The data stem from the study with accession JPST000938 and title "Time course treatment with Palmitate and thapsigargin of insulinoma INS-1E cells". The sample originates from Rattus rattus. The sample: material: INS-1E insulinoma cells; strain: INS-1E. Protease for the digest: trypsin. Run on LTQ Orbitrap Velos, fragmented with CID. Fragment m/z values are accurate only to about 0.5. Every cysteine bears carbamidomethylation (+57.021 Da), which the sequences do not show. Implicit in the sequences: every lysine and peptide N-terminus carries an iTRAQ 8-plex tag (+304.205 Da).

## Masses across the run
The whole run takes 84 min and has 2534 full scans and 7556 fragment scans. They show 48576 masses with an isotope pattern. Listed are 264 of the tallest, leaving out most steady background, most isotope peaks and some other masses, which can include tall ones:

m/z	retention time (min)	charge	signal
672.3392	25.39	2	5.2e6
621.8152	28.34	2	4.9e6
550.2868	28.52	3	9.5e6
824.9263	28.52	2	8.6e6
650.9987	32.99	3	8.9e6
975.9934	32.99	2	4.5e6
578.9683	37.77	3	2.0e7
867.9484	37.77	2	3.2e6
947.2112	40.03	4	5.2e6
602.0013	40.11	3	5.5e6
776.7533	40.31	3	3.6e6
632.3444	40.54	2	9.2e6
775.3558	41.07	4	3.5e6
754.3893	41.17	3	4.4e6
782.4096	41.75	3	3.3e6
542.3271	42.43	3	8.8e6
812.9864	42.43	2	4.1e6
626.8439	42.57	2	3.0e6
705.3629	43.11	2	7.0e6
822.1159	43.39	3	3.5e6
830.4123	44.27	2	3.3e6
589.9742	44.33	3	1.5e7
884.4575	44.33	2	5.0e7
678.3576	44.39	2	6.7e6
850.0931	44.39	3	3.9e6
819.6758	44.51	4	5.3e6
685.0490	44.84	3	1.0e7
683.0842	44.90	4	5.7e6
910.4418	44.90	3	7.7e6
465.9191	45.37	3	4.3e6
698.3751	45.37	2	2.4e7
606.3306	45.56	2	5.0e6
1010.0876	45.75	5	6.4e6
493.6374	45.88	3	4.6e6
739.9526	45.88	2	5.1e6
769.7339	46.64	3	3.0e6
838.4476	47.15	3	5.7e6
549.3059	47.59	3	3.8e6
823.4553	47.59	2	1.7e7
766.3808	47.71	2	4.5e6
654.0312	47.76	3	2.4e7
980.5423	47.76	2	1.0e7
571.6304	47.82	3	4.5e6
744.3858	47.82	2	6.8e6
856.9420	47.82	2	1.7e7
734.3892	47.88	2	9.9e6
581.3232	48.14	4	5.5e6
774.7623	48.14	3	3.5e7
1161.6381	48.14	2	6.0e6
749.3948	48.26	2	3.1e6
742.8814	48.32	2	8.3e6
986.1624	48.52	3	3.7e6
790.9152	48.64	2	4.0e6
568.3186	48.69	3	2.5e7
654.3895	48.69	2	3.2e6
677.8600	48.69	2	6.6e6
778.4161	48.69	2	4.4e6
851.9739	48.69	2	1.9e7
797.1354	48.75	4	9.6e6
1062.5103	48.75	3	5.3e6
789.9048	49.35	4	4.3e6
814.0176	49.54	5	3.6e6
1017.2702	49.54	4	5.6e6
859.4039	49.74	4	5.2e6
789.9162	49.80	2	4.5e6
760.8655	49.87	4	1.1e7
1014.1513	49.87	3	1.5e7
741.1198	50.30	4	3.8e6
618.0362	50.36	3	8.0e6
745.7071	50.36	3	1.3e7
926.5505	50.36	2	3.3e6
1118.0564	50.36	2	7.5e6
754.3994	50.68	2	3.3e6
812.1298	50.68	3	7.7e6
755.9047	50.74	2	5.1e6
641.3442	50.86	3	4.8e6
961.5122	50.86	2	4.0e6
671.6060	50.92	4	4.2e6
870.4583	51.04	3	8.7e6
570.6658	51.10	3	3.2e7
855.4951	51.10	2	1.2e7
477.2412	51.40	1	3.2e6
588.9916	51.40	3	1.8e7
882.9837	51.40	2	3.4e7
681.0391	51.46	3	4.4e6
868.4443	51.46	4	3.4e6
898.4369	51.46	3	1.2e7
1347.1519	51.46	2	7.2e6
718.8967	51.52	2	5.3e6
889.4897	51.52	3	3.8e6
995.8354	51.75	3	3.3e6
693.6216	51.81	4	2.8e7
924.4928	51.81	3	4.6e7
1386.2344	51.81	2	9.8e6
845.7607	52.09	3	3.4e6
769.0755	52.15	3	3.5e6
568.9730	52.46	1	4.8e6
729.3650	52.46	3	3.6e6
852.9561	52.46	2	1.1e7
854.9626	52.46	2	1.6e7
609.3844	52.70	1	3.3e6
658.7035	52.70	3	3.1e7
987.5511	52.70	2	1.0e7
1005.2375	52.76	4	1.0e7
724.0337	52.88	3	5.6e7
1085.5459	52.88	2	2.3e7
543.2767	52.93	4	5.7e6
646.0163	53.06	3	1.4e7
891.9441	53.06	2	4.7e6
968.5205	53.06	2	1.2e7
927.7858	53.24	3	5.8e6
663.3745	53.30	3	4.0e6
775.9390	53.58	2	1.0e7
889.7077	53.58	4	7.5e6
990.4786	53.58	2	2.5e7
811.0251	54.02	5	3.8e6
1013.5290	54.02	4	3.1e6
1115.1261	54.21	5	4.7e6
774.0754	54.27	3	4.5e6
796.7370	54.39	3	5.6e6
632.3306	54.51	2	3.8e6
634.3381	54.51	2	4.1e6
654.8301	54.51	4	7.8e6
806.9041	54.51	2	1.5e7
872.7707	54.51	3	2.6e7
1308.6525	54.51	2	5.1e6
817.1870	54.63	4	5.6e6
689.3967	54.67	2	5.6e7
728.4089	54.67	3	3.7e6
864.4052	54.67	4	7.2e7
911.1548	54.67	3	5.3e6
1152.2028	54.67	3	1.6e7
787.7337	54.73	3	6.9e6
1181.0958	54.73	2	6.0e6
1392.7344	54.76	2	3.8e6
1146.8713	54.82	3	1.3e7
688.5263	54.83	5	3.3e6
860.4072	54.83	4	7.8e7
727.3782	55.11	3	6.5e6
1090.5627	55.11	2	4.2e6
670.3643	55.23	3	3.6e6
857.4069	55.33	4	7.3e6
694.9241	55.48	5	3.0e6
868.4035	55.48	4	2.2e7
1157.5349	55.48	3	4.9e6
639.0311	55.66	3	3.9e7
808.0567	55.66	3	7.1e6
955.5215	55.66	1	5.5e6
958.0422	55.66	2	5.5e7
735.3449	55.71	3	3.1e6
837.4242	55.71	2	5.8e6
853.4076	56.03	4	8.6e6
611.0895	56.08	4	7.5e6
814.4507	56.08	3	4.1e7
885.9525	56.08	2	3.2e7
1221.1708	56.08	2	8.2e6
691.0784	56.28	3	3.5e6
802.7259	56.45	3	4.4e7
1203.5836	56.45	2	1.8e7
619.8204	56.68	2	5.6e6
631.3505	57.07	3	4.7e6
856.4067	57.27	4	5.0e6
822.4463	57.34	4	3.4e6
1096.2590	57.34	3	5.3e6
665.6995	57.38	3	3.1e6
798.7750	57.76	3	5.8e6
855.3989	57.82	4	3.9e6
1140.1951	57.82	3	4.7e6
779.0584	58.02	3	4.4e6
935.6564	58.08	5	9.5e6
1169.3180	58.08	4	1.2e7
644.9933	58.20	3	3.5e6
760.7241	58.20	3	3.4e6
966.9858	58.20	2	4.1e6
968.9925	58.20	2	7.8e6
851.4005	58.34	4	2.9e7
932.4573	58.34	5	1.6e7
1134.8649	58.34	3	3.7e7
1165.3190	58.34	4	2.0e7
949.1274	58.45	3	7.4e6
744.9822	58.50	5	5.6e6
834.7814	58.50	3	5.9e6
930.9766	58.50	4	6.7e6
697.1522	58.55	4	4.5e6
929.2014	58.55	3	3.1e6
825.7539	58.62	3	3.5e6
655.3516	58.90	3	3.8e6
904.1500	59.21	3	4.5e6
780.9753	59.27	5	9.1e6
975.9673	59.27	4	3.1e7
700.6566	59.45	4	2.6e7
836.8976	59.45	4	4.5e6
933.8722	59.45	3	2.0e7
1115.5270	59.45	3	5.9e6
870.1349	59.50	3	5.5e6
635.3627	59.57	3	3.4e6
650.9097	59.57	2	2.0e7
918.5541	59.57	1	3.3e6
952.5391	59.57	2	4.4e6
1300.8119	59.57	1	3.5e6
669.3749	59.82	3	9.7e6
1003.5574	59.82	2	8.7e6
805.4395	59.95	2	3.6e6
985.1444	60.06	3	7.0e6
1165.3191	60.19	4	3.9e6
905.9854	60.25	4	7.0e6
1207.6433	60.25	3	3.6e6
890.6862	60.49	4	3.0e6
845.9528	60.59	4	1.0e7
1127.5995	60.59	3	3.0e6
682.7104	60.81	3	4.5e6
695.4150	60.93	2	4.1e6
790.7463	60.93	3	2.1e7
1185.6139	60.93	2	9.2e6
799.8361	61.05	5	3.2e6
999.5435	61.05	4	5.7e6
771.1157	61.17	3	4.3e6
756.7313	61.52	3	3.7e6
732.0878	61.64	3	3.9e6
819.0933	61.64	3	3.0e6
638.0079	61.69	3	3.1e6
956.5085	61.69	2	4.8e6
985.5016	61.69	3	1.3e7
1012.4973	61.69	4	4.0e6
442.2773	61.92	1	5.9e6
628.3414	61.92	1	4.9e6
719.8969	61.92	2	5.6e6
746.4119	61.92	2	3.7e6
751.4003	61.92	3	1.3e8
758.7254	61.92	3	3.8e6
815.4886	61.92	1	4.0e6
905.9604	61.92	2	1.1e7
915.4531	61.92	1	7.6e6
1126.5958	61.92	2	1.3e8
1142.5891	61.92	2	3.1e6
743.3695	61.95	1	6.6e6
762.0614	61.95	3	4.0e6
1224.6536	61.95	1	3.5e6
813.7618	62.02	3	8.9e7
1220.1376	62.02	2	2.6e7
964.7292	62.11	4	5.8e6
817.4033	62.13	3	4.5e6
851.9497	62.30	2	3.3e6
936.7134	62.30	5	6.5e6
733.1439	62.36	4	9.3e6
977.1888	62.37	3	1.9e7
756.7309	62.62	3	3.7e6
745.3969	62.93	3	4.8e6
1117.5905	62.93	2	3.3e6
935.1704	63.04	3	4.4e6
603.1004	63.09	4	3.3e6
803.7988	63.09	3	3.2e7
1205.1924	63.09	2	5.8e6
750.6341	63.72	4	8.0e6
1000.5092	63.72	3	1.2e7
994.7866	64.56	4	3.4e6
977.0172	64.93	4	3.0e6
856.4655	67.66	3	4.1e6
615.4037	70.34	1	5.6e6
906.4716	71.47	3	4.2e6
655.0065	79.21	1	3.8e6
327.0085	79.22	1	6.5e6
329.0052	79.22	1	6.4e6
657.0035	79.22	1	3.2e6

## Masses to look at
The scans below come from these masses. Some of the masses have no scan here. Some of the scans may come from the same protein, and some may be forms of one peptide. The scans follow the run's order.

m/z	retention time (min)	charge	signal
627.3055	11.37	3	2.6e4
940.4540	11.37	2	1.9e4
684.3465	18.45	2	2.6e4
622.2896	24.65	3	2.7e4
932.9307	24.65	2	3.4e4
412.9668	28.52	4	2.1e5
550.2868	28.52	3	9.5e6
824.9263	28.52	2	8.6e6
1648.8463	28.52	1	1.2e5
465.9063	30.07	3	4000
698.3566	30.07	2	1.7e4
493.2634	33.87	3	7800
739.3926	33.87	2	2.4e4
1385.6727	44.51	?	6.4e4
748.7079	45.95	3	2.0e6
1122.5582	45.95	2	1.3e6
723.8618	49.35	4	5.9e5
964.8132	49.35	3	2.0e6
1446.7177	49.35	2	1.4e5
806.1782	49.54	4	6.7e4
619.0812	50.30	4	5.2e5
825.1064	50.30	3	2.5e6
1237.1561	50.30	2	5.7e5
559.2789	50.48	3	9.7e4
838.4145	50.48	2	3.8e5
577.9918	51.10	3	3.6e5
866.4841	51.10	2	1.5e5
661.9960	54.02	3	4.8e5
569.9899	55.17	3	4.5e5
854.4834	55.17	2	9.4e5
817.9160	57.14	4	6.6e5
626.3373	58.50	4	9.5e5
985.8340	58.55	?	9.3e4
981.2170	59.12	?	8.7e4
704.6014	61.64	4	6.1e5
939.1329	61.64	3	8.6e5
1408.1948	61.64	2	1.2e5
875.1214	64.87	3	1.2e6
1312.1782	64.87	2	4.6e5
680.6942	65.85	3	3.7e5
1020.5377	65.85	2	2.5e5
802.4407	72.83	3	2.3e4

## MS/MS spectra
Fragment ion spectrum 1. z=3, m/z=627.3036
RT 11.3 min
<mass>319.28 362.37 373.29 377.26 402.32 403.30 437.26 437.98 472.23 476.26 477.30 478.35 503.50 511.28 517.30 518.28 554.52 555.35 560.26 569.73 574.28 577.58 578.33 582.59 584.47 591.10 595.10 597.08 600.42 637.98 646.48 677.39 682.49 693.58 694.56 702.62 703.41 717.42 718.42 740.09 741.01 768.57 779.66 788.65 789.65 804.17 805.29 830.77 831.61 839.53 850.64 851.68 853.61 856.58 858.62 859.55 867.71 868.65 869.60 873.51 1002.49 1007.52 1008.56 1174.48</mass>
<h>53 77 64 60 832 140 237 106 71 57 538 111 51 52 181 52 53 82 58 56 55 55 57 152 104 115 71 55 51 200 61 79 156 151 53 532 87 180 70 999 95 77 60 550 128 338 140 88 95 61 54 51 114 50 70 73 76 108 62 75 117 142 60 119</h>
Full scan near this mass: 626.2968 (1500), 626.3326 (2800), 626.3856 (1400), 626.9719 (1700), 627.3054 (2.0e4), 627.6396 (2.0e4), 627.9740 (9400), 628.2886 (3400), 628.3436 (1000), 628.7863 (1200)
Fragment annotation:
ion	m/z
b1+	362.37
y4+	402.32
y4+ iso1	403.30
y8++	437.26
b2+	477.30
b2+ iso1	478.35
y5+	517.30
y5+ iso1	518.28
a3+	578.33
b8++	582.59
y12++	637.98
y6+	646.48
b4+	677.39
b10++	682.49
y13-H2O++	693.58
y13++	702.62
y7+	717.42
y7+ iso1	718.42
b11++	740.09
b12++	768.57
b13++	804.17
b14++	853.61
y8+	873.51
b7+	1007.52
b7+ iso1	1008.56
Hits:
1. GDEAQSDRAEDGAVR | very strong, 99%

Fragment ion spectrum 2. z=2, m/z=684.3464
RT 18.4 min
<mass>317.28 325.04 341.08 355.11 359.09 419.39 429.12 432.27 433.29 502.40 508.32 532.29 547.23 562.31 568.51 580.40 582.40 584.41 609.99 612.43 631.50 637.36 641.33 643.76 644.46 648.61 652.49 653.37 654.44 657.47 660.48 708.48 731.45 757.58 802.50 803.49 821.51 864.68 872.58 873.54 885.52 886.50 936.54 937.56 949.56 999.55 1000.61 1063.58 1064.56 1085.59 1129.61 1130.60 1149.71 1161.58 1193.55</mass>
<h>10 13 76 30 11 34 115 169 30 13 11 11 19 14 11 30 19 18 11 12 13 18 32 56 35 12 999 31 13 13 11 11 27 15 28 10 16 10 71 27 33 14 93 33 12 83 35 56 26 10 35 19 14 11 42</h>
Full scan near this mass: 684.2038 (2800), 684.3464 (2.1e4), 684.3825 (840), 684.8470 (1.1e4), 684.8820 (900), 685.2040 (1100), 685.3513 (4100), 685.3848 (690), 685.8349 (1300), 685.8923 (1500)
Fragment annotation:
ion	m/z
b1+	419.39
y4+	432.27
y4+ iso1	433.29
y7+	731.45
y8+	802.50
b6+	936.54
b6+ iso1	937.56
b9+	1193.55
Hits:
1. NM[+15.9949]AALDAADR | very strong, 99%

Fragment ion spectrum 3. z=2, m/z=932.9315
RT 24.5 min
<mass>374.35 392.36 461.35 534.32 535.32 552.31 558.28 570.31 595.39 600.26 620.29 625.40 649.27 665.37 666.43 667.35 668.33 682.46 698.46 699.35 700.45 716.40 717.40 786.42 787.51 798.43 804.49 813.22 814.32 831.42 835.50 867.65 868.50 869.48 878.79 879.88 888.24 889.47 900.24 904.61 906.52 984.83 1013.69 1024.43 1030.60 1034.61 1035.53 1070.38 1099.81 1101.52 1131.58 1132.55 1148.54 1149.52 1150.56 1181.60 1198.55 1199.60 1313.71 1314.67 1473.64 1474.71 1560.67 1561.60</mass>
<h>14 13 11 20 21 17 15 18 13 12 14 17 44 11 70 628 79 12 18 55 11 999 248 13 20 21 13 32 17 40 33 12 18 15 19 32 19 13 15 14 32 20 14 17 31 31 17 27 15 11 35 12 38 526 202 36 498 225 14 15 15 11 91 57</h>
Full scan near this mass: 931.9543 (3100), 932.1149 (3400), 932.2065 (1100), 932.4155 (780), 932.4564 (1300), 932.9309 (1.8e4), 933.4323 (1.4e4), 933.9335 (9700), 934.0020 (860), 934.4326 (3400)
Fragment annotation:
ion	m/z
b2-H2O+	534.32
b2-NH3+	535.32
b3-H2O+	649.27
b3+	667.35
b3+ iso1	668.33
y6-NH3+	699.35
y6-NH3+ iso1	700.45
y6+	716.40
y6+ iso1	717.40
y7+	831.42
b5+	835.50
b6+	906.52
y9+	1030.60
b7+	1034.61
b7+ iso1	1035.53
b8-H2O+	1131.58
b8+	1149.52
b8+ iso1	1150.56
y11-NH3+	1181.60
y11+	1198.55
y11+ iso1	1199.60
Hits:
1. SCDPAAQDPCGLNR | very strong, 99%

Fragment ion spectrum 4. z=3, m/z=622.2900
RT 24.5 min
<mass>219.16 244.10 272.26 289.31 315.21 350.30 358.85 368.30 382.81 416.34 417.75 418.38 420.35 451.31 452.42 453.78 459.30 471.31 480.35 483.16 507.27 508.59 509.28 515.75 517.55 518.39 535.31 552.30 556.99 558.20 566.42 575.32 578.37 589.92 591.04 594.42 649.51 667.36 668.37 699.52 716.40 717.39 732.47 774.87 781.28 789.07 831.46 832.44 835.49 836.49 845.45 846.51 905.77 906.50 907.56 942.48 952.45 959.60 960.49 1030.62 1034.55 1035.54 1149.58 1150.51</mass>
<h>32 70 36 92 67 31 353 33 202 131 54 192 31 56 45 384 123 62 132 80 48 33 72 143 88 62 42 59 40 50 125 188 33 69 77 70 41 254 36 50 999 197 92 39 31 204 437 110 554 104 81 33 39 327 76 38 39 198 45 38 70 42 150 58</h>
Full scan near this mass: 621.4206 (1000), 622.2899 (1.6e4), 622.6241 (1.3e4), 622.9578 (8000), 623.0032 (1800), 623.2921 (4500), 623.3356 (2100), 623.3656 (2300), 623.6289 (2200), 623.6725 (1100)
The same neutral mass as scan 3, at another charge and at about the same time. Shared peaks include that scan's b3+, b5+, b6+, b7+, b8+, y6+, y7+ and y9+.
Fragment annotation:
ion	m/z
y2-NH3+	272.26
y2+	289.31
y6++	358.85
b4++	382.81
y7++	416.34
b5++	418.38
b6++	453.78
y4+	459.30
y8-H2O++	471.31
y8++	480.35
y9++	515.75
b2+	552.30
b8-H2O++	566.42
b8++	575.32
b3+	667.36
b3+ iso1	668.37
y6+	716.40
y6+ iso1	717.39
b11++	732.47
b12++	789.07
y7+	831.46
y7+ iso1	832.44
b5+	835.49
b5+ iso1	836.49
b6+	906.50
b6+ iso1	907.56
y8-NH3+	942.48
y8+	959.60
y8+ iso1	960.49
y9+	1030.62
b7+	1034.55
b7+ iso1	1035.54
b8+	1149.58
b8+ iso1	1150.51
Hits:
1. SCDPAAQDPCGLNR | very strong, 99%

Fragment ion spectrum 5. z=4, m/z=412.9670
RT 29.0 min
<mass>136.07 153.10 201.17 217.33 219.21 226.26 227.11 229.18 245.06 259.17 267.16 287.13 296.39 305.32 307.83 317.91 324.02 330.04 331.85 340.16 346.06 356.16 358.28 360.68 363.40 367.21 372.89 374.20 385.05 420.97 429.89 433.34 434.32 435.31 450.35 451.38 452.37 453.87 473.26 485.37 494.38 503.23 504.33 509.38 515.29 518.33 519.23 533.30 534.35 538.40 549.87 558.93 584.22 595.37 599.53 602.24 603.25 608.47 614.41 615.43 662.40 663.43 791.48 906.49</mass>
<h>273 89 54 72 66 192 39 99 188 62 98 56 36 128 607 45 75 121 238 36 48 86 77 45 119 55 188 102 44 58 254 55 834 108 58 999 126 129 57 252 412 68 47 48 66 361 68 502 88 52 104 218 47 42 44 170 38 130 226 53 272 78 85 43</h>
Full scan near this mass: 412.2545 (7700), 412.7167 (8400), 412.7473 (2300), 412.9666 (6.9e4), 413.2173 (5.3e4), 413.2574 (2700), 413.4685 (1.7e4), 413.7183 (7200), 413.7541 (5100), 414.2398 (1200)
Fragment annotation:
ion	m/z
immonium Y	136.07
y1++	226.26
b2++	267.16
y2++	307.83
b3++	331.85
y4++	429.89
y1-H2O+	433.34
b1+	434.32
b1+ iso1	435.31
y1+	451.38
y1+ iso1	452.37
b5++	453.87
y5-H2O++	485.37
y5++	494.38
b2-H2O+	515.29
b6++	518.33
b2+	533.30
b2+ iso1	534.35
y6-H2O++	549.87
y6++	558.93
y7++	608.47
y2+	614.41
y2+ iso1	615.43
b3+	662.40
b3+ iso1	663.43
b4+	791.48
b5+	906.49
Hits:
1. EVEEDEYK | very strong, 99%

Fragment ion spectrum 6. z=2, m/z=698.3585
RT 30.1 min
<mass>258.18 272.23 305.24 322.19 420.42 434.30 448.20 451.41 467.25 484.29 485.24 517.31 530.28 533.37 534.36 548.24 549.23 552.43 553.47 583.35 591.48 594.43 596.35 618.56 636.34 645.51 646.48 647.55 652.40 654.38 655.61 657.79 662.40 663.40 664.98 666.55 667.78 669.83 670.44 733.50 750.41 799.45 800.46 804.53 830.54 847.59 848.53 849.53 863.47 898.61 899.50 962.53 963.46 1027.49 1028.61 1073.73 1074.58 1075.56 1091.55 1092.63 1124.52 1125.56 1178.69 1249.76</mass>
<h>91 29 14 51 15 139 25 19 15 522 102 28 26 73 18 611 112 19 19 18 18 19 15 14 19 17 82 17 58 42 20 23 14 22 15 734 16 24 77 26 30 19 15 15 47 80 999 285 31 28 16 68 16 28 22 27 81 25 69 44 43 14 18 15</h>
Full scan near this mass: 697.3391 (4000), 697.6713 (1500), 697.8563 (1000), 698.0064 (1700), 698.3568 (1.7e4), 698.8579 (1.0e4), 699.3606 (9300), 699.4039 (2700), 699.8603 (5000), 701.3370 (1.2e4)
Fragment annotation:
ion	m/z
y2+	322.19
b1+	434.30
y4-H2O+	530.28
b2+	533.37
b2+ iso1	534.36
y4+	548.24
y4+ iso1	549.23
b3+	646.48
b3+ iso1	647.55
y5+	663.40
b4+	733.50
y6+	750.41
b5-H2O+	830.54
b5+	848.53
b5+ iso1	849.53
y7+	863.47
y8+	962.53
y8+ iso1	963.46
b7+	1074.58
b7+ iso1	1075.56
Hits:
1. EVLSDPEM[+15.9949]R | very strong, 99%

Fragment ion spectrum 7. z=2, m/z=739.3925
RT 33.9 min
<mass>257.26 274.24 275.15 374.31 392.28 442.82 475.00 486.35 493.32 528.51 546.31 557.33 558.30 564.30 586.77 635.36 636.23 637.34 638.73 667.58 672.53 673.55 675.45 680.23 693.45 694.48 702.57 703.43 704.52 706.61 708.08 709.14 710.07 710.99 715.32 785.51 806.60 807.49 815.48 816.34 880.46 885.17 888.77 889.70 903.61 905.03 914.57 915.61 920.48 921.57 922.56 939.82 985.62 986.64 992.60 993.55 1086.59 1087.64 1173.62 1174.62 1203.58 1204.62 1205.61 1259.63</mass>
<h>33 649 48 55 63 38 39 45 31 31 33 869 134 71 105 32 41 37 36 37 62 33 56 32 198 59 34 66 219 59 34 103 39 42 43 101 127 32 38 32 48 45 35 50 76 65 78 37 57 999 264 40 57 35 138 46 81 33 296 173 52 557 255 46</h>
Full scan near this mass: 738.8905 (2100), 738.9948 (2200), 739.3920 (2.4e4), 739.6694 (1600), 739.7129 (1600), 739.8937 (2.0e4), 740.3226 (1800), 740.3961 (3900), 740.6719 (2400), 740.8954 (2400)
Fragment annotation:
ion	m/z
y2-NH3+	257.26
y2+	274.24
b1+	392.28
y4+	486.35
b2+	493.32
b3-H2O+	546.31
y5+	557.33
y5+ iso1	558.30
b3+	564.30
y6+	672.53
y6+ iso1	673.55
b4-H2O+	675.45
b4+	693.45
b4+ iso1	694.48
y7+	785.51
b5+	806.60
b5+ iso1	807.49
b6-H2O+	903.61
y8+	914.57
y8+ iso1	915.61
b6+	921.57
b6+ iso1	922.56
y9+	985.62
y9+ iso1	986.64
b7+	992.60
b7+ iso1	993.55
y10+	1086.59
y10+ iso1	1087.64
b9+	1204.62
b9+ iso1	1205.61
Hits:
1. STAEIDAPDVR | very strong, 99%

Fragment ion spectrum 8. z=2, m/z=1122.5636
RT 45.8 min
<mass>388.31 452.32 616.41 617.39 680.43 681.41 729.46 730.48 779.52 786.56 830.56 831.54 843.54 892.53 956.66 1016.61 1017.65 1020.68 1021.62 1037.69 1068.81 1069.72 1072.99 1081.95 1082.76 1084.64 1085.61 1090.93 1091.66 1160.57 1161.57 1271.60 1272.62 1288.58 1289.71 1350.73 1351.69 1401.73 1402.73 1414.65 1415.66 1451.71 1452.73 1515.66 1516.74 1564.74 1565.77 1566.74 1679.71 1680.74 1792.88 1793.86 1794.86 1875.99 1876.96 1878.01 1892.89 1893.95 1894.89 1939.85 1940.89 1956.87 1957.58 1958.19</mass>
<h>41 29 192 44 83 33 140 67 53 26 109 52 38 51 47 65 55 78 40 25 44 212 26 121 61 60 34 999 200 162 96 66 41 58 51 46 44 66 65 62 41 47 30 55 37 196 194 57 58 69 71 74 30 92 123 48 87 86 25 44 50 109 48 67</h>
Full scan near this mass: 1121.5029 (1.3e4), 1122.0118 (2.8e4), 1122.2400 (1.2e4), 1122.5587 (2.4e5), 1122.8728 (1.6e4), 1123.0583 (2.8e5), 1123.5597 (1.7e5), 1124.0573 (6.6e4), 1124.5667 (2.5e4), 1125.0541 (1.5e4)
Fragment annotation:
ion	m/z
b1+	452.32
b3+	680.43
b3+ iso1	681.41
y6+	729.46
y6+ iso1	730.48
y7+	830.56
y7+ iso1	831.54
b4+	843.54
b5+	956.66
y9+	1016.61
b6+	1084.64
y11+	1160.57
y11+ iso1	1161.57
y12-NH3+	1271.60
y12-NH3+ iso1	1272.62
y12+	1288.58
y12+ iso1	1289.71
y13+	1401.73
y13+ iso1	1402.73
b10+	1414.65
b10+ iso1	1415.66
b11+	1515.66
b11+ iso1	1516.74
y14+	1564.74
y14+ iso1	1565.77
y15+	1679.71
y15+ iso1	1680.74
y16+	1792.88
y16+ iso1	1793.86
b15-NH3+	1939.85
b15-NH3+ iso1	1940.89
b15+	1956.87
Hits:
1. M[+15.9949]LDYLQGSGETPQTDIR | strong, 90%

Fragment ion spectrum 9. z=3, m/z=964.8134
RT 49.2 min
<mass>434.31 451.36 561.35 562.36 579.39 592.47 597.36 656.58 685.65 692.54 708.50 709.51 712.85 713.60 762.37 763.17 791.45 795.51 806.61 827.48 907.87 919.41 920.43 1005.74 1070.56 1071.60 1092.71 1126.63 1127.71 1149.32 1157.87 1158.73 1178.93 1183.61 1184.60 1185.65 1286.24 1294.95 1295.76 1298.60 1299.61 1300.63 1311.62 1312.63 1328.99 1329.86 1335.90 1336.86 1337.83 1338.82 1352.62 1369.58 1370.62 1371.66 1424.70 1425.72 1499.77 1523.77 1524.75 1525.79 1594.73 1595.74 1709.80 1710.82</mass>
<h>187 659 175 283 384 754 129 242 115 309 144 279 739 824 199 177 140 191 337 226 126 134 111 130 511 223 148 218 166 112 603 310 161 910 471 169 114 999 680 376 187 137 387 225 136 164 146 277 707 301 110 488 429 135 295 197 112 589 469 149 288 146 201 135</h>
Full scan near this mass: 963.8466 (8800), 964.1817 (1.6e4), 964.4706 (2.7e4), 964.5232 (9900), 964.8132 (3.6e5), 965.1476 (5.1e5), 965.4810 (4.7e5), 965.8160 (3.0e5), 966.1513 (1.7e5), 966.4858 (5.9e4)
Fragment annotation:
ion	m/z
b1+	434.31
y1+	451.36
y2-H2O+	561.35
y2-NH3+	562.36
y2+	579.39
y7++ or b7++	592.47
b2+	597.36
b8++	656.58
y9++	685.65
y3+	692.54
b9++	712.85
b10++	762.37
y11++	791.45
y4+	806.61
b4+	827.48
b6+	1070.56
b6+ iso1	1071.60
y6+	1126.63
y6+ iso1	1127.71
b17++	1157.87
y7+ or b7+	1183.61
y8+	1298.60
y8+ iso1	1299.61
b8+	1311.62
b8+ iso1	1312.63
y9-NH3+	1352.62
y9+	1369.58
y9+ iso1	1370.62
b9+	1424.70
b9+ iso1	1425.72
b10+	1523.77
b10+ iso1	1524.75
b11+	1594.73
b11+ iso1	1595.74
y12+ or b12+	1709.80
Hits:
1. EYTEENIQLVADGCCNLQK | very strong, 99%

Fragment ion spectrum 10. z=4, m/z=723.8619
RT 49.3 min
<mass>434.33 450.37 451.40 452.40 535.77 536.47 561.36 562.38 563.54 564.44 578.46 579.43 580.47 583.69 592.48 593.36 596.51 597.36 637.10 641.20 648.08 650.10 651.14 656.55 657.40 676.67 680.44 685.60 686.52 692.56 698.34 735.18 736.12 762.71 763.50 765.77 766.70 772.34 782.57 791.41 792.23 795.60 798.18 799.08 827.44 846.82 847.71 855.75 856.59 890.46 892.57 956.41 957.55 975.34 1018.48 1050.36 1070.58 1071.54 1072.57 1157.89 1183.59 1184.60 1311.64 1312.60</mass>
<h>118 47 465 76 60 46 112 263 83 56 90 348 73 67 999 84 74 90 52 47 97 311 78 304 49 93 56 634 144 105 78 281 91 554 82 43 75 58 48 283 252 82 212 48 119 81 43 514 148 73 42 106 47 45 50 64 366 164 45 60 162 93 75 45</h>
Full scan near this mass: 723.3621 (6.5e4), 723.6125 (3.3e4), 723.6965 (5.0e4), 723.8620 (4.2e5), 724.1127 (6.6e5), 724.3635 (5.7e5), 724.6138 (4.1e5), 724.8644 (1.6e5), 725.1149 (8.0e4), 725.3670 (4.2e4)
Same neutral mass as scan 9, at another charge and at about the same time. Shared peaks include scan 9's b8+, b8++, b10++, y1+, y2+, y3+, y9++ and y11++.
Fragment annotation:
ion	m/z
b1+	434.33
y1+	451.40
y1+ iso1	452.40
y2-H2O+	561.36
y2-NH3+	562.38
y2-NH3+ iso1	563.54
y2+	579.43
y2+ iso1	580.47
y7++ or b7++	592.48
b2+	597.36
y8++	650.10
b8++	656.55
b3-H2O+	680.44
y9++	685.60
y3+	692.56
b3+	698.34
y10++	735.18
b10++	762.71
y11-H2O++	782.57
y11++	791.41
b11++	798.18
b4+	827.44
y12++ or b12++	855.75
b5+	956.41
b5+ iso1	957.55
b6+	1070.58
b6+ iso1	1071.54
y7+ or b7+	1183.59
b8+	1311.64
b8+ iso1	1312.60
Hits:
1. EYTEENIQLVADGCCNLQK | very strong, 99%

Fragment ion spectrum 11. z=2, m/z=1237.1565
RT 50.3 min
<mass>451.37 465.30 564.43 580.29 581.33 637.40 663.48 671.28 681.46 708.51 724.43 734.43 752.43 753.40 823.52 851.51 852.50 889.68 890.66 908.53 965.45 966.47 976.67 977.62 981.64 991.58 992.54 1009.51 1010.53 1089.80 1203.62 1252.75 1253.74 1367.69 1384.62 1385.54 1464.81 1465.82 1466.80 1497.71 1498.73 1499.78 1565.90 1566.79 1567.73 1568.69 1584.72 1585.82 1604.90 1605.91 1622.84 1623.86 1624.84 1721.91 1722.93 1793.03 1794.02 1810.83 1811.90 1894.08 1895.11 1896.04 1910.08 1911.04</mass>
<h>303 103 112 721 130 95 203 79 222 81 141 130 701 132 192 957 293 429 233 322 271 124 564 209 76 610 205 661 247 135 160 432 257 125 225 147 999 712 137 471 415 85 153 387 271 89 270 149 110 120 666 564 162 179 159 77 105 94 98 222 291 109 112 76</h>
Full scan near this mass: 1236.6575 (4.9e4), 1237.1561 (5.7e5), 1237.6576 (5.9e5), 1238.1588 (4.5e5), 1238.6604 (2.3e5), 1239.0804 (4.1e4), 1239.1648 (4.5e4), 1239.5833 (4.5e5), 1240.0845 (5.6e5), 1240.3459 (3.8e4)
Fragment annotation:
ion	m/z
y1+	451.37
b1+	465.30
y2+	564.43
b2+	580.29
b2+ iso1	581.33
y3+	663.48
b3+	681.46
a4+	724.43
b4-H2O+	734.43
b4+	752.43
b4+ iso1	753.40
a5+	823.52
b5+	851.51
b5+ iso1	852.50
y5+	889.68
y5+ iso1	890.66
b6+	908.53
y6+	976.67
y6+ iso1	977.62
a7+	981.64
b7-H2O+	991.58
b7-H2O+ iso1	992.54
b7+	1009.51
b7+ iso1	1010.53
y7+	1089.80
b9-H2O+	1203.62
y8+	1252.75
y8+ iso1	1253.74
y9+	1367.69
b10+	1384.62
b10+ iso1	1385.54
y10+	1464.81
y10+ iso1	1465.82
b11+	1497.71
b11+ iso1	1498.73
y11+	1565.90
b12-H2O+	1566.79
b12-H2O+ iso1	1567.73
b12+	1584.72
b12+ iso1	1585.82
y12-H2O+	1604.90
y12-NH3+	1605.91
y12+	1622.84
y12+ iso1	1623.86
y13+	1721.91
y13+ iso1	1722.93
y14+	1793.03
y14+ iso1	1794.02
b14+	1810.83
b14+ iso1	1811.90
y15+	1894.08
y15+ iso1	1895.11
b15+	1910.08
b15+ iso1	1911.04
Hits:
1. CDTAVGTPDYISPEVLK | very strong, 99%

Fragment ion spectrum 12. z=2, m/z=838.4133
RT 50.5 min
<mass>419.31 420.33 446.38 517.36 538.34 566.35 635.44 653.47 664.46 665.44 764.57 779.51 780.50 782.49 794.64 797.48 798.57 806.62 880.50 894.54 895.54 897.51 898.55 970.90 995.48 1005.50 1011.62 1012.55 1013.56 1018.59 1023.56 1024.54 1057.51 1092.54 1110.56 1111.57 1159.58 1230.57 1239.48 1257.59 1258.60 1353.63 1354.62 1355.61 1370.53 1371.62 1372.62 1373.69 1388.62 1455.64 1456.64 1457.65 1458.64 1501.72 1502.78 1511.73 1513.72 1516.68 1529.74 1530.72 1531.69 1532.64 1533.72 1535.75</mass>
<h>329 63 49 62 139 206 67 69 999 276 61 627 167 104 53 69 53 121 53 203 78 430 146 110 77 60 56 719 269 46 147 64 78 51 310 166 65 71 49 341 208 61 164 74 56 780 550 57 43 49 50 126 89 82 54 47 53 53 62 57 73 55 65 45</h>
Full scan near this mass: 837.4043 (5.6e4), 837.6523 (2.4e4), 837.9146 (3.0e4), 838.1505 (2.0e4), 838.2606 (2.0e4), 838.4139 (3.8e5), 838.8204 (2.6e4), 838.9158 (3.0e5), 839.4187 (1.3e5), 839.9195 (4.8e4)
Fragment annotation:
ion	m/z
b1+	419.31
b1+ iso1	420.33
y4+	446.38
y5+	517.36
a2+	538.34
b2+	566.35
b3-H2O+	635.44
b3+	653.47
y6+	664.46
y6+ iso1	665.44
b4-H2O+	764.57
y7+	779.51
y7+ iso1	780.50
b4+	782.49
b5-NH3+	880.50
y8+	894.54
y8+ iso1	895.54
b5+	897.51
b5+ iso1	898.55
b6-NH3+	995.48
y9-H2O+	1005.50
b6+	1012.55
b6+ iso1	1013.56
y9+	1023.56
y9+ iso1	1024.54
y10-H2O+	1092.54
y10+	1110.56
y10+ iso1	1111.57
b7+	1159.58
b8+	1230.57
y11+	1257.59
y11+ iso1	1258.60
b10+	1388.62
b11+	1501.72
b11+ iso1	1502.78
Hits:
1. NFSEDDFASALR | very strong, 99%

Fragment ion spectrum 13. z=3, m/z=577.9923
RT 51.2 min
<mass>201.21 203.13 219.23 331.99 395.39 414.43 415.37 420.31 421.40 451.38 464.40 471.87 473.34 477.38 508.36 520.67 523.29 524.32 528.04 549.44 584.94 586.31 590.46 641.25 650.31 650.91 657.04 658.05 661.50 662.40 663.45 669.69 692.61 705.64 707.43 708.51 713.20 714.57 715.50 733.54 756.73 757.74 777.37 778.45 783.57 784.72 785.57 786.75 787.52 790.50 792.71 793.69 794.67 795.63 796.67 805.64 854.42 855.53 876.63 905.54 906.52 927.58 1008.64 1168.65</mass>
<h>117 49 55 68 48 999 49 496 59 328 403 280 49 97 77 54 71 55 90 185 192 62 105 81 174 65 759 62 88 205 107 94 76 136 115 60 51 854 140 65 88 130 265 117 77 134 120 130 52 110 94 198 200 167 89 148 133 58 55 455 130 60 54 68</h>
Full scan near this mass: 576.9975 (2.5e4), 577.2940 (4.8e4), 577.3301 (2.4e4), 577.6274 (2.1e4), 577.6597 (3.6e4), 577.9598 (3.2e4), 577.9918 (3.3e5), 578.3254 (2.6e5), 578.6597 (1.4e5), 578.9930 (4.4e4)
Fragment annotation:
ion	m/z
b1+	420.31
b1+ iso1	421.40
y1+	451.38
b6++	464.40
y6++	471.87
b2+	477.38
b8++	549.44
b9++	584.94
b3+	590.46
b10++	641.25
y10++	657.04
b4+	661.50
y4+	692.61
b5+	790.50
y5+	805.64
b6+	927.58
b9+	1168.65
Hits:
1. DGLAEDLGALK plus a sodium ion in place of a proton (+21.982 Da), site not determined | strong, 90%

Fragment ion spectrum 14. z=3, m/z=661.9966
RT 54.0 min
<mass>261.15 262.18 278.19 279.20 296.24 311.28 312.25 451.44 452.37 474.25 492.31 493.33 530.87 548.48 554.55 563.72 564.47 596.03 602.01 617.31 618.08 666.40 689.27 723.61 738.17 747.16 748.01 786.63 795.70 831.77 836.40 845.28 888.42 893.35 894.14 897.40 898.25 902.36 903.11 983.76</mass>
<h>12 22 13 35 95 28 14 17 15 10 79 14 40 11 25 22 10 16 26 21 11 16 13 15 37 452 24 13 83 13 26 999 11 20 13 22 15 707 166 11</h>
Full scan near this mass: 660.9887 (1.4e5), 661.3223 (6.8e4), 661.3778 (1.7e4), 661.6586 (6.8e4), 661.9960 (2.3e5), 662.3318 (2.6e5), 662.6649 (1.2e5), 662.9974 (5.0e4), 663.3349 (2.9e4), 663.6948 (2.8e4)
Fragment annotation:
ion	m/z
y2-NH3+	279.20
y2+	296.24
b8++	617.31
b11-H2O++	738.17
b11++	747.16
b12++	795.70
b13++	845.28
b14++	902.36
Hits:
1. FVDGLM[+15.9949]IHSGDPVNY | very strong, 99%

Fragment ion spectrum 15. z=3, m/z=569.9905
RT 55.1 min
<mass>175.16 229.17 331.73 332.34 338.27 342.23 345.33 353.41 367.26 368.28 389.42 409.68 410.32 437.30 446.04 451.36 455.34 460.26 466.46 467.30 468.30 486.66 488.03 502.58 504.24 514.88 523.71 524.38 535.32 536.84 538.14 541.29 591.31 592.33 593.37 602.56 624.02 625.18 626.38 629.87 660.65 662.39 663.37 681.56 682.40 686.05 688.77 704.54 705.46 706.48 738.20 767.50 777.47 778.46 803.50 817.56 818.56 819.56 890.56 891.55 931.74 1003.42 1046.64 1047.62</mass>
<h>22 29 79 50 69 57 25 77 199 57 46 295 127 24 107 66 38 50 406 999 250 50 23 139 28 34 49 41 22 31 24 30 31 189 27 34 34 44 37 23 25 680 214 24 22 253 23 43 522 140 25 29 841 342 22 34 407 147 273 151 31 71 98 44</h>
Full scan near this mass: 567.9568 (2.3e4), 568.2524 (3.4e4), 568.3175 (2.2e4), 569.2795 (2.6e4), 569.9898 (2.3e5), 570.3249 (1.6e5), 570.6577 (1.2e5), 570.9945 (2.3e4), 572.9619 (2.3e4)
Fragment annotation:
ion	m/z
y1+	175.16
y5++	331.73
y2+	338.27
y6++	389.42
y7++	446.04
y3+	451.36
b6++	466.46
y8++	502.58
b7-H2O++	514.88
b3+	592.33
b3+ iso1	593.37
y5+	662.39
y5+ iso1	663.37
b10++	686.05
b4+	705.46
b4+ iso1	706.48
b11++	767.50
y6+	777.47
y6+ iso1	778.46
b5+	818.56
b5+ iso1	819.56
y7+	890.56
y7+ iso1	891.55
b6+	931.74
b7+	1046.64
b7+ iso1	1047.62
Hits:
1. DTALLLDPNIYR | very strong, 99%

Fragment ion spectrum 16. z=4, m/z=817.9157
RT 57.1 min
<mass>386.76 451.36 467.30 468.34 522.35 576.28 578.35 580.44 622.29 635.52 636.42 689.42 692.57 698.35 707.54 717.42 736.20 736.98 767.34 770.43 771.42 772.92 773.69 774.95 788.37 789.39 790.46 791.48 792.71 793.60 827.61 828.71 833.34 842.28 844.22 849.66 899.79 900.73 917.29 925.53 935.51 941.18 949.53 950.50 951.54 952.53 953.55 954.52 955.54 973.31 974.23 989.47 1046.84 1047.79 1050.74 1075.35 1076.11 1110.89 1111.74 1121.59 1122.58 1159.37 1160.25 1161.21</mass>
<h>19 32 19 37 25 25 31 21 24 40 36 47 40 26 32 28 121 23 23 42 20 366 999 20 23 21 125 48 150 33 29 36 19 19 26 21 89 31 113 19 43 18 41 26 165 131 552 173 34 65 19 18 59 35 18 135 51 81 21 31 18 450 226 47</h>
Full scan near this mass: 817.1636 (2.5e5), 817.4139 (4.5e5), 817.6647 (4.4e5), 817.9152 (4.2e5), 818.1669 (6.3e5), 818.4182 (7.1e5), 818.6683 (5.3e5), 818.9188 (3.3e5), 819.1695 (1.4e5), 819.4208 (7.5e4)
Fragment annotation: no ion series assigned
Hits: none found

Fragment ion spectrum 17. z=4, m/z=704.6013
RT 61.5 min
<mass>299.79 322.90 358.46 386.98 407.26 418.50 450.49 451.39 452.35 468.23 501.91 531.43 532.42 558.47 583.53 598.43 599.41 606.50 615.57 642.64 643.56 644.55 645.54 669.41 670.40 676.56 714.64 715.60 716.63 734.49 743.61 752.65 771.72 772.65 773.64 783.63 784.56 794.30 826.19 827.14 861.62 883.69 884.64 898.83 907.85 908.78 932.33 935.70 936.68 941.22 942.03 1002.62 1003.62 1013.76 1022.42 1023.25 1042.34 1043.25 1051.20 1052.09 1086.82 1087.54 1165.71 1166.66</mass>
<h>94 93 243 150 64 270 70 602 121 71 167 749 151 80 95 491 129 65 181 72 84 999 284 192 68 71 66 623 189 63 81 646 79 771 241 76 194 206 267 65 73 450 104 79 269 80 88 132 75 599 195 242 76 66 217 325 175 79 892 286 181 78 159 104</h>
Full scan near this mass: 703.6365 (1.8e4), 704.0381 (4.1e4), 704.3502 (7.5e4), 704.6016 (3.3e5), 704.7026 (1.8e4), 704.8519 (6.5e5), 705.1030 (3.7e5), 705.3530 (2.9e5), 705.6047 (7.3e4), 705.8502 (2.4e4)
Fragment annotation:
ion	m/z
y2++	299.79
b4++	358.46
b5++	386.98
b1+	418.50
y1+	451.39
y1+ iso1	452.35
y5++	501.91
b2+	531.43
b2+ iso1	532.42
y6++	558.47
y2+	598.43
y2+ iso1	599.41
y7++	615.57
b3+	644.55
b3+ iso1	645.54
y3+	669.41
y3+ iso1	670.40
b4+	715.60
b4+ iso1	716.63
y9-H2O++	743.61
y9++	752.65
b5+	772.65
b5+ iso1	773.64
y4+	784.56
b11++	794.30
y10++	826.19
y11++	883.69
b13++	907.85
b6+	935.70
b6+ iso1	936.68
y12++	941.22
y5+	1002.62
y5+ iso1	1003.62
y13++	1022.42
y14++	1051.20
y15++	1086.82
b8+	1165.71
b8+ iso1	1166.66
Hits:
1. LLLAGYDDFNCNIW[+31.9898]DAM[+15.9949]K | strong, 90%

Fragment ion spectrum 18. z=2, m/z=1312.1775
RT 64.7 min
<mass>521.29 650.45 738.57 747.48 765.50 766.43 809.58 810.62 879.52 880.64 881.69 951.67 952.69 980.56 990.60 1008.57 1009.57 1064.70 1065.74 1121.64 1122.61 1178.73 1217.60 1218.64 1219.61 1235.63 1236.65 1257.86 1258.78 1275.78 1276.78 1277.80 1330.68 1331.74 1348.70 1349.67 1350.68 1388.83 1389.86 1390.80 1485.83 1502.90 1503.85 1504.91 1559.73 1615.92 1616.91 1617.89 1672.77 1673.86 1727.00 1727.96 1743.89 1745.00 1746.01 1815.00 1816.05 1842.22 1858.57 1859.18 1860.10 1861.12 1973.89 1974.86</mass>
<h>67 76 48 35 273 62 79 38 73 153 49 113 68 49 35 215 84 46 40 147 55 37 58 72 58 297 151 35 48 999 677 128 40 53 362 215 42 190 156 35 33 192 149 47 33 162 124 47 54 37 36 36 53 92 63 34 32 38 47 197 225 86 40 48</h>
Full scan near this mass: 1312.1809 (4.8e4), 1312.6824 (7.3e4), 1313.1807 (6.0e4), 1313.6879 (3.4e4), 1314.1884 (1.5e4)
Fragment annotation:
ion	m/z
b2+	521.29
b3+	650.45
y6+	738.57
b4-H2O+	747.48
b4+	765.50
b4+ iso1	766.43
y7+	809.58
y7+ iso1	810.62
b5+	879.52
y8+	880.64
y8+ iso1	881.69
y9+	951.67
y9+ iso1	952.69
a6+	980.56
b6-H2O+	990.60
b6+	1008.57
b6+ iso1	1009.57
y10+	1064.70
b7+	1121.64
b7+ iso1	1122.61
y11+	1178.73
b8-H2O+	1217.60
b8-NH3+	1218.64
b8-NH3+ iso1	1219.61
b8+	1235.63
b8+ iso1	1236.65
y12-H2O+	1257.86
y12-NH3+	1258.78
y12+	1275.78
y12+ iso1	1276.78
b9-H2O+	1330.68
b9-NH3+	1331.74
b9+	1348.70
b9+ iso1	1349.67
y13+	1388.83
y13+ iso1	1389.86
y14-NH3+	1485.83
y14+	1502.90
y14+ iso1	1503.85
b11+	1559.73
y15+	1615.92
y15+ iso1	1616.91
b13+	1743.89
y16+	1745.00
y16+ iso1	1746.01
b14+	1815.00
b14+ iso1	1816.05
y17-NH3+	1842.22
y17+	1859.18
y17+ iso1	1860.10
Hits:
1. SEEDNELNLPNLAAAYSSILR | very strong, 99%

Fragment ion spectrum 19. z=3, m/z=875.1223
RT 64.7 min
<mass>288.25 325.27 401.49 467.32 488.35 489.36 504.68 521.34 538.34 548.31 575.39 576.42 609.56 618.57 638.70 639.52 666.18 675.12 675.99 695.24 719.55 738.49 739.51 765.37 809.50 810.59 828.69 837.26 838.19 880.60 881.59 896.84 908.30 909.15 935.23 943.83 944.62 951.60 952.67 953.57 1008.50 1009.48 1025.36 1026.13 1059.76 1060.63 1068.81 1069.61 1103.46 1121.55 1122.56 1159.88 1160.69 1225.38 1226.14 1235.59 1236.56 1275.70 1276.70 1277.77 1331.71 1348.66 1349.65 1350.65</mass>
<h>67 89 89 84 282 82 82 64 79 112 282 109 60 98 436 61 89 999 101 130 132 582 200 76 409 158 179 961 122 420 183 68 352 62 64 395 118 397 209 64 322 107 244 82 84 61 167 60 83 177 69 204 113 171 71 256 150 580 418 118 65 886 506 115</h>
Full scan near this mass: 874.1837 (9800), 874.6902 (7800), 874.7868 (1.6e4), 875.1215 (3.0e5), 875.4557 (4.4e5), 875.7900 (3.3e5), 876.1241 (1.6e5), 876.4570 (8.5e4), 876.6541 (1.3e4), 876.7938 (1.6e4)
Same neutral mass as scan 18, in a different charge state and at about the same time. The peaks in common include scan 18's b7+, b8+, b9+, y6+, y7+, y8+, y9+ and y12+.
Fragment annotation:
ion	m/z
y2+	288.25
y4+	488.35
y4+ iso1	489.36
b2+	521.34
y5+	575.39
y5+ iso1	576.42
b8++	618.57
y12++	638.70
b9++	675.12
y13++	695.24
y6+	738.49
y6+ iso1	739.51
b4+	765.37
y7+	809.50
y7+ iso1	810.59
b12++	837.26
y8+	880.60
y8+ iso1	881.59
b14++	908.30
b15++	943.83
y9+	951.60
y9+ iso1	952.67
b6+	1008.50
b6+ iso1	1009.48
b16++	1025.36
b17-H2O++	1059.76
b17++	1068.81
b7+	1121.55
b7+ iso1	1122.56
b20++	1225.38
b8+	1235.59
b8+ iso1	1236.56
y12+	1275.70
y12+ iso1	1276.70
b9-NH3+	1331.71
b9+	1348.66
b9+ iso1	1349.65
Hits:
1. SEEDNELNLPNLAAAYSSILR | very strong, 99%

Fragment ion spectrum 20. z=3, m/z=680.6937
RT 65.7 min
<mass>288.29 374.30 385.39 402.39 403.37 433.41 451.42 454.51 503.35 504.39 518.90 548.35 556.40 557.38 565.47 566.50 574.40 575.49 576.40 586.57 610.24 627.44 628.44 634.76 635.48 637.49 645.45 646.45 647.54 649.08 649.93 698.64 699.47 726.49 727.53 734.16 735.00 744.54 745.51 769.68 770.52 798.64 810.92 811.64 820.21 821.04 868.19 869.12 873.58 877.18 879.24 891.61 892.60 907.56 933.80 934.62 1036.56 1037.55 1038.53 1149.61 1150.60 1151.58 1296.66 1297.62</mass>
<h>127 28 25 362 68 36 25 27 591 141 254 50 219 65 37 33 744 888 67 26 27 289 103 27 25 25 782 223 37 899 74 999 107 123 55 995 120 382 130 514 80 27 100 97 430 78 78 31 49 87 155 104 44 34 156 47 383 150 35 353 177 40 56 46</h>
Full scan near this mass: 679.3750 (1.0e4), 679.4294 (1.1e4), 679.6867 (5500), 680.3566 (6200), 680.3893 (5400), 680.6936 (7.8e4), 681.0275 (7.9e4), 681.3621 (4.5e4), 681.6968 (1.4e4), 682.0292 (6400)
Fragment annotation:
ion	m/z
y2+	288.29
y3+	402.39
y3+ iso1	403.37
b1+	433.41
y4+	503.35
y4+ iso1	504.39
b6++	518.90
b2+	548.35
y5-H2O+	556.40
y5+	574.40
b7++	575.49
y6-H2O+	627.44
a3+	635.48
y6+	645.45
y6+ iso1	646.45
b8++	649.08
b9++	698.64
y7-H2O+	726.49
y7-H2O+ iso1	727.53
b10++	734.16
y7+	744.54
y7+ iso1	745.51
b11++	769.68
b12-H2O++	810.92
b12++	820.21
b13-H2O++	868.19
y8-H2O+	873.58
b13++	877.18
y8+	891.61
y8+ iso1	892.60
b5+	907.56
b14++	933.80
b6+	1036.56
b6+ iso1	1037.55
b7+	1149.61
b7+ iso1	1150.60
b8+	1296.66
b8+ iso1	1297.62
Hits:
1. QDDPFELFVAATNIR | very strong, 99%

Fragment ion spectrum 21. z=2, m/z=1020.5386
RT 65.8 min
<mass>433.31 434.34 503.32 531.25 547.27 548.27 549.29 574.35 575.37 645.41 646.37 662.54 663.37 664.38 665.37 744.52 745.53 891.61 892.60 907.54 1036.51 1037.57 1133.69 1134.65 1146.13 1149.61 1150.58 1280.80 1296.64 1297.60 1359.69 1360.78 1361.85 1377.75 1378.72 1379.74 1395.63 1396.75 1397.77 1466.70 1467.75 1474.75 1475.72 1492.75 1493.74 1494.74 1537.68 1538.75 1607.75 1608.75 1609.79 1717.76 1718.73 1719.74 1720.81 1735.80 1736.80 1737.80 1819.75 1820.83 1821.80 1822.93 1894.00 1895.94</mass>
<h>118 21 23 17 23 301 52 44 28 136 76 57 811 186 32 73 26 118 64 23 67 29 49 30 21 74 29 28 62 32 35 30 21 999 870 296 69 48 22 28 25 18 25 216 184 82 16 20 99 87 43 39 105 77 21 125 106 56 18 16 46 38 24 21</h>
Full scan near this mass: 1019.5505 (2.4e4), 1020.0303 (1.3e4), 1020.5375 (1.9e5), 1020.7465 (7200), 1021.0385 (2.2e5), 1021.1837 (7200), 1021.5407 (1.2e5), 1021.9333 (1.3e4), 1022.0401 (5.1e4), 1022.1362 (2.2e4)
Same neutral mass as scan 20, in a different charge state and at about the same time. The peaks in common include scan 20's b6+, b7+, b8+, y4+, y5+, y6+, y7+ and y8+.
Fragment annotation:
ion	m/z
b1+	433.31
b1+ iso1	434.34
y4+	503.32
b2-NH3+	531.25
b2+	548.27
b2+ iso1	549.29
y5+	574.35
y6+	645.41
b3+	663.37
b3+ iso1	664.38
y7+	744.52
y7+ iso1	745.53
y8+	891.61
y8+ iso1	892.60
b5+	907.54
b6+	1036.51
b6+ iso1	1037.57
y10+	1133.69
y10+ iso1	1134.65
b7+	1149.61
b7+ iso1	1150.58
y11+	1280.80
b8+	1296.64
b8+ iso1	1297.60
y12-H2O+	1359.69
y12+	1377.75
y12+ iso1	1378.72
b9+	1395.63
b9+ iso1	1396.75
b10+	1466.70
b10+ iso1	1467.75
y13-H2O+	1474.75
y13-NH3+	1475.72
y13+	1492.75
y13+ iso1	1493.74
y14+	1607.75
y14+ iso1	1608.75
b13-NH3+	1735.80
b13-NH3+ iso1	1736.80
Hits:
1. QDDPFELFVAATNIR | very strong, 99%

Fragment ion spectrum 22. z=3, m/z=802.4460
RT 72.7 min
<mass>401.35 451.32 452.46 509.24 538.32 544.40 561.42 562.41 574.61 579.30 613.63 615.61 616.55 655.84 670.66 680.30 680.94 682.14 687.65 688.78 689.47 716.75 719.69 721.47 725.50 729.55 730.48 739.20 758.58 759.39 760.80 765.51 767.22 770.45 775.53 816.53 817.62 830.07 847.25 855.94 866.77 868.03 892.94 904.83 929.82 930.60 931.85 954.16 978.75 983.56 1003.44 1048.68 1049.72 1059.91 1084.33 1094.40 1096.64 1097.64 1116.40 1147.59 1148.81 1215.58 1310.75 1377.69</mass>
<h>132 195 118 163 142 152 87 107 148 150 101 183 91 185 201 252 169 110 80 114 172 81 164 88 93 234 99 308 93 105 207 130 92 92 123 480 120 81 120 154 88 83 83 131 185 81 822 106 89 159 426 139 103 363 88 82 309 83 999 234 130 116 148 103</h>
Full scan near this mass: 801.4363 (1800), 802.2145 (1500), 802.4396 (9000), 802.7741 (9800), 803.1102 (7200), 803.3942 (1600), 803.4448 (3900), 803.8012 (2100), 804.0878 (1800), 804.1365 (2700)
Fragment annotation: no ion series assigned
Hits: unassigned

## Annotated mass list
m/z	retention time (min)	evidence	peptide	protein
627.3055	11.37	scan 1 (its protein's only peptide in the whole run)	GDEAQSDRAEDGAVR	Mpp1 (rests on one peptide)
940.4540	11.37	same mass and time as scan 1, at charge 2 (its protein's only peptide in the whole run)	GDEAQSDRAEDGAVR	Mpp1 (rests on one peptide)
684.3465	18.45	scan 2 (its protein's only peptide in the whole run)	NM[+15.9949]AALDAADR	Cdipt (rests on one peptide)
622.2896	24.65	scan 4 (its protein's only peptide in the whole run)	SCDPAAQDPCGLNR	Xpo5 (rests on one peptide)
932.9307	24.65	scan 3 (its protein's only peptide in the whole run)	SCDPAAQDPCGLNR	Xpo5 (rests on one peptide)
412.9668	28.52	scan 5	EVEEDEYK	Hsp90b1
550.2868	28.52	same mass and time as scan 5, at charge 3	EVEEDEYK	Hsp90b1
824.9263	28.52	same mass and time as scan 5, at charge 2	EVEEDEYK	Hsp90b1
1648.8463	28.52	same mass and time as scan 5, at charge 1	EVEEDEYK	Hsp90b1
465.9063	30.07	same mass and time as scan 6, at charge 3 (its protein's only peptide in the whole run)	EVLSDPEM[+15.9949]R	Dnajc3 (rests on one peptide)
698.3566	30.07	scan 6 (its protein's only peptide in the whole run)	EVLSDPEM[+15.9949]R	Dnajc3 (rests on one peptide)
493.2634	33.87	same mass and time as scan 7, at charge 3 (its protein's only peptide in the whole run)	STAEIDAPDVR	Dact3 (rests on one peptide)
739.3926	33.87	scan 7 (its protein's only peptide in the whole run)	STAEIDAPDVR	Dact3 (rests on one peptide)
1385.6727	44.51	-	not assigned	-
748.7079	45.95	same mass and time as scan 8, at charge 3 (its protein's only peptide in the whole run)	M[+15.9949]LDYLQGSGETPQTDIR	Ganab (rests on one peptide)
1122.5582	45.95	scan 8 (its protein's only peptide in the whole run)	M[+15.9949]LDYLQGSGETPQTDIR	Ganab (rests on one peptide)
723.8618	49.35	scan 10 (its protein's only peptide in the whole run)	EYTEENIQLVADGCCNLQK	Mthfd1l (rests on one peptide)
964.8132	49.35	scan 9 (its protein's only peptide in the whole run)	EYTEENIQLVADGCCNLQK	Mthfd1l (rests on one peptide)
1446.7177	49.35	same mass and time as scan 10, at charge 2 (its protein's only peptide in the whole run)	EYTEENIQLVADGCCNLQK	Mthfd1l (rests on one peptide)
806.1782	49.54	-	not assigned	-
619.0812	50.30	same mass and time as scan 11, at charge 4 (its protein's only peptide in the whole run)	CDTAVGTPDYISPEVLK	Rock1 (or a close relative) (rests on one peptide)
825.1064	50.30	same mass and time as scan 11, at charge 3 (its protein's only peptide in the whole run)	CDTAVGTPDYISPEVLK	Rock1 (or a close relative) (rests on one peptide)
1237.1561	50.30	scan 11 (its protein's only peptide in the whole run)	CDTAVGTPDYISPEVLK	Rock1 (or a close relative) (rests on one peptide)
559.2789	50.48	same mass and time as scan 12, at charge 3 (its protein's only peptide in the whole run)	NFSEDDFASALR	Ttc14 (rests on one peptide)
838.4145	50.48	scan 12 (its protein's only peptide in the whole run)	NFSEDDFASALR	Ttc14 (rests on one peptide)
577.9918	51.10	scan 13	DGLAEDLGALK, carrying a sodium ion in place of a proton (+21.982 Da) at an undetermined site	Prph
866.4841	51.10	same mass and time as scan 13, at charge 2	DGLAEDLGALK with a sodium ion in place of a proton (+21.982 Da) (unlocalised)	Prph
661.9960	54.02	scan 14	FVDGLM[+15.9949]IHSGDPVNY	Rps3
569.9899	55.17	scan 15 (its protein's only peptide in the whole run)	DTALLLDPNIYR	Aebp2 (rests on one peptide)
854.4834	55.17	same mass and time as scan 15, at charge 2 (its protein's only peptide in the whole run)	DTALLLDPNIYR	Aebp2 (rests on one peptide)
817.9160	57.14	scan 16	not assigned	-
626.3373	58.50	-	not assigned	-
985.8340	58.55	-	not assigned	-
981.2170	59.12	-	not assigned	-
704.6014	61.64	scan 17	LLLAGYDDFNCNIW[+31.9898]DAM[+15.9949]K	Gnb2
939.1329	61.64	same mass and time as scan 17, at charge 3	LLLAGYDDFNCNIW[+31.9898]DAM[+15.9949]K	Gnb2
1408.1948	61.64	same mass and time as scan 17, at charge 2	LLLAGYDDFNCNIW[+31.9898]DAM[+15.9949]K	Gnb2
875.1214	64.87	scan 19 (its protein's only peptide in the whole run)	SEEDNELNLPNLAAAYSSILR	Gch1 (rests on one peptide)
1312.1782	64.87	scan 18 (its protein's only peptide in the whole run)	SEEDNELNLPNLAAAYSSILR	Gch1 (rests on one peptide)
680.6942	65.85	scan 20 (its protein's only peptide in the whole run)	QDDPFELFVAATNIR	Nat10 (rests on one peptide)
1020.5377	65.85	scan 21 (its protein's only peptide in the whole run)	QDDPFELFVAATNIR	Nat10 (rests on one peptide)
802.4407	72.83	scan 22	not assigned	-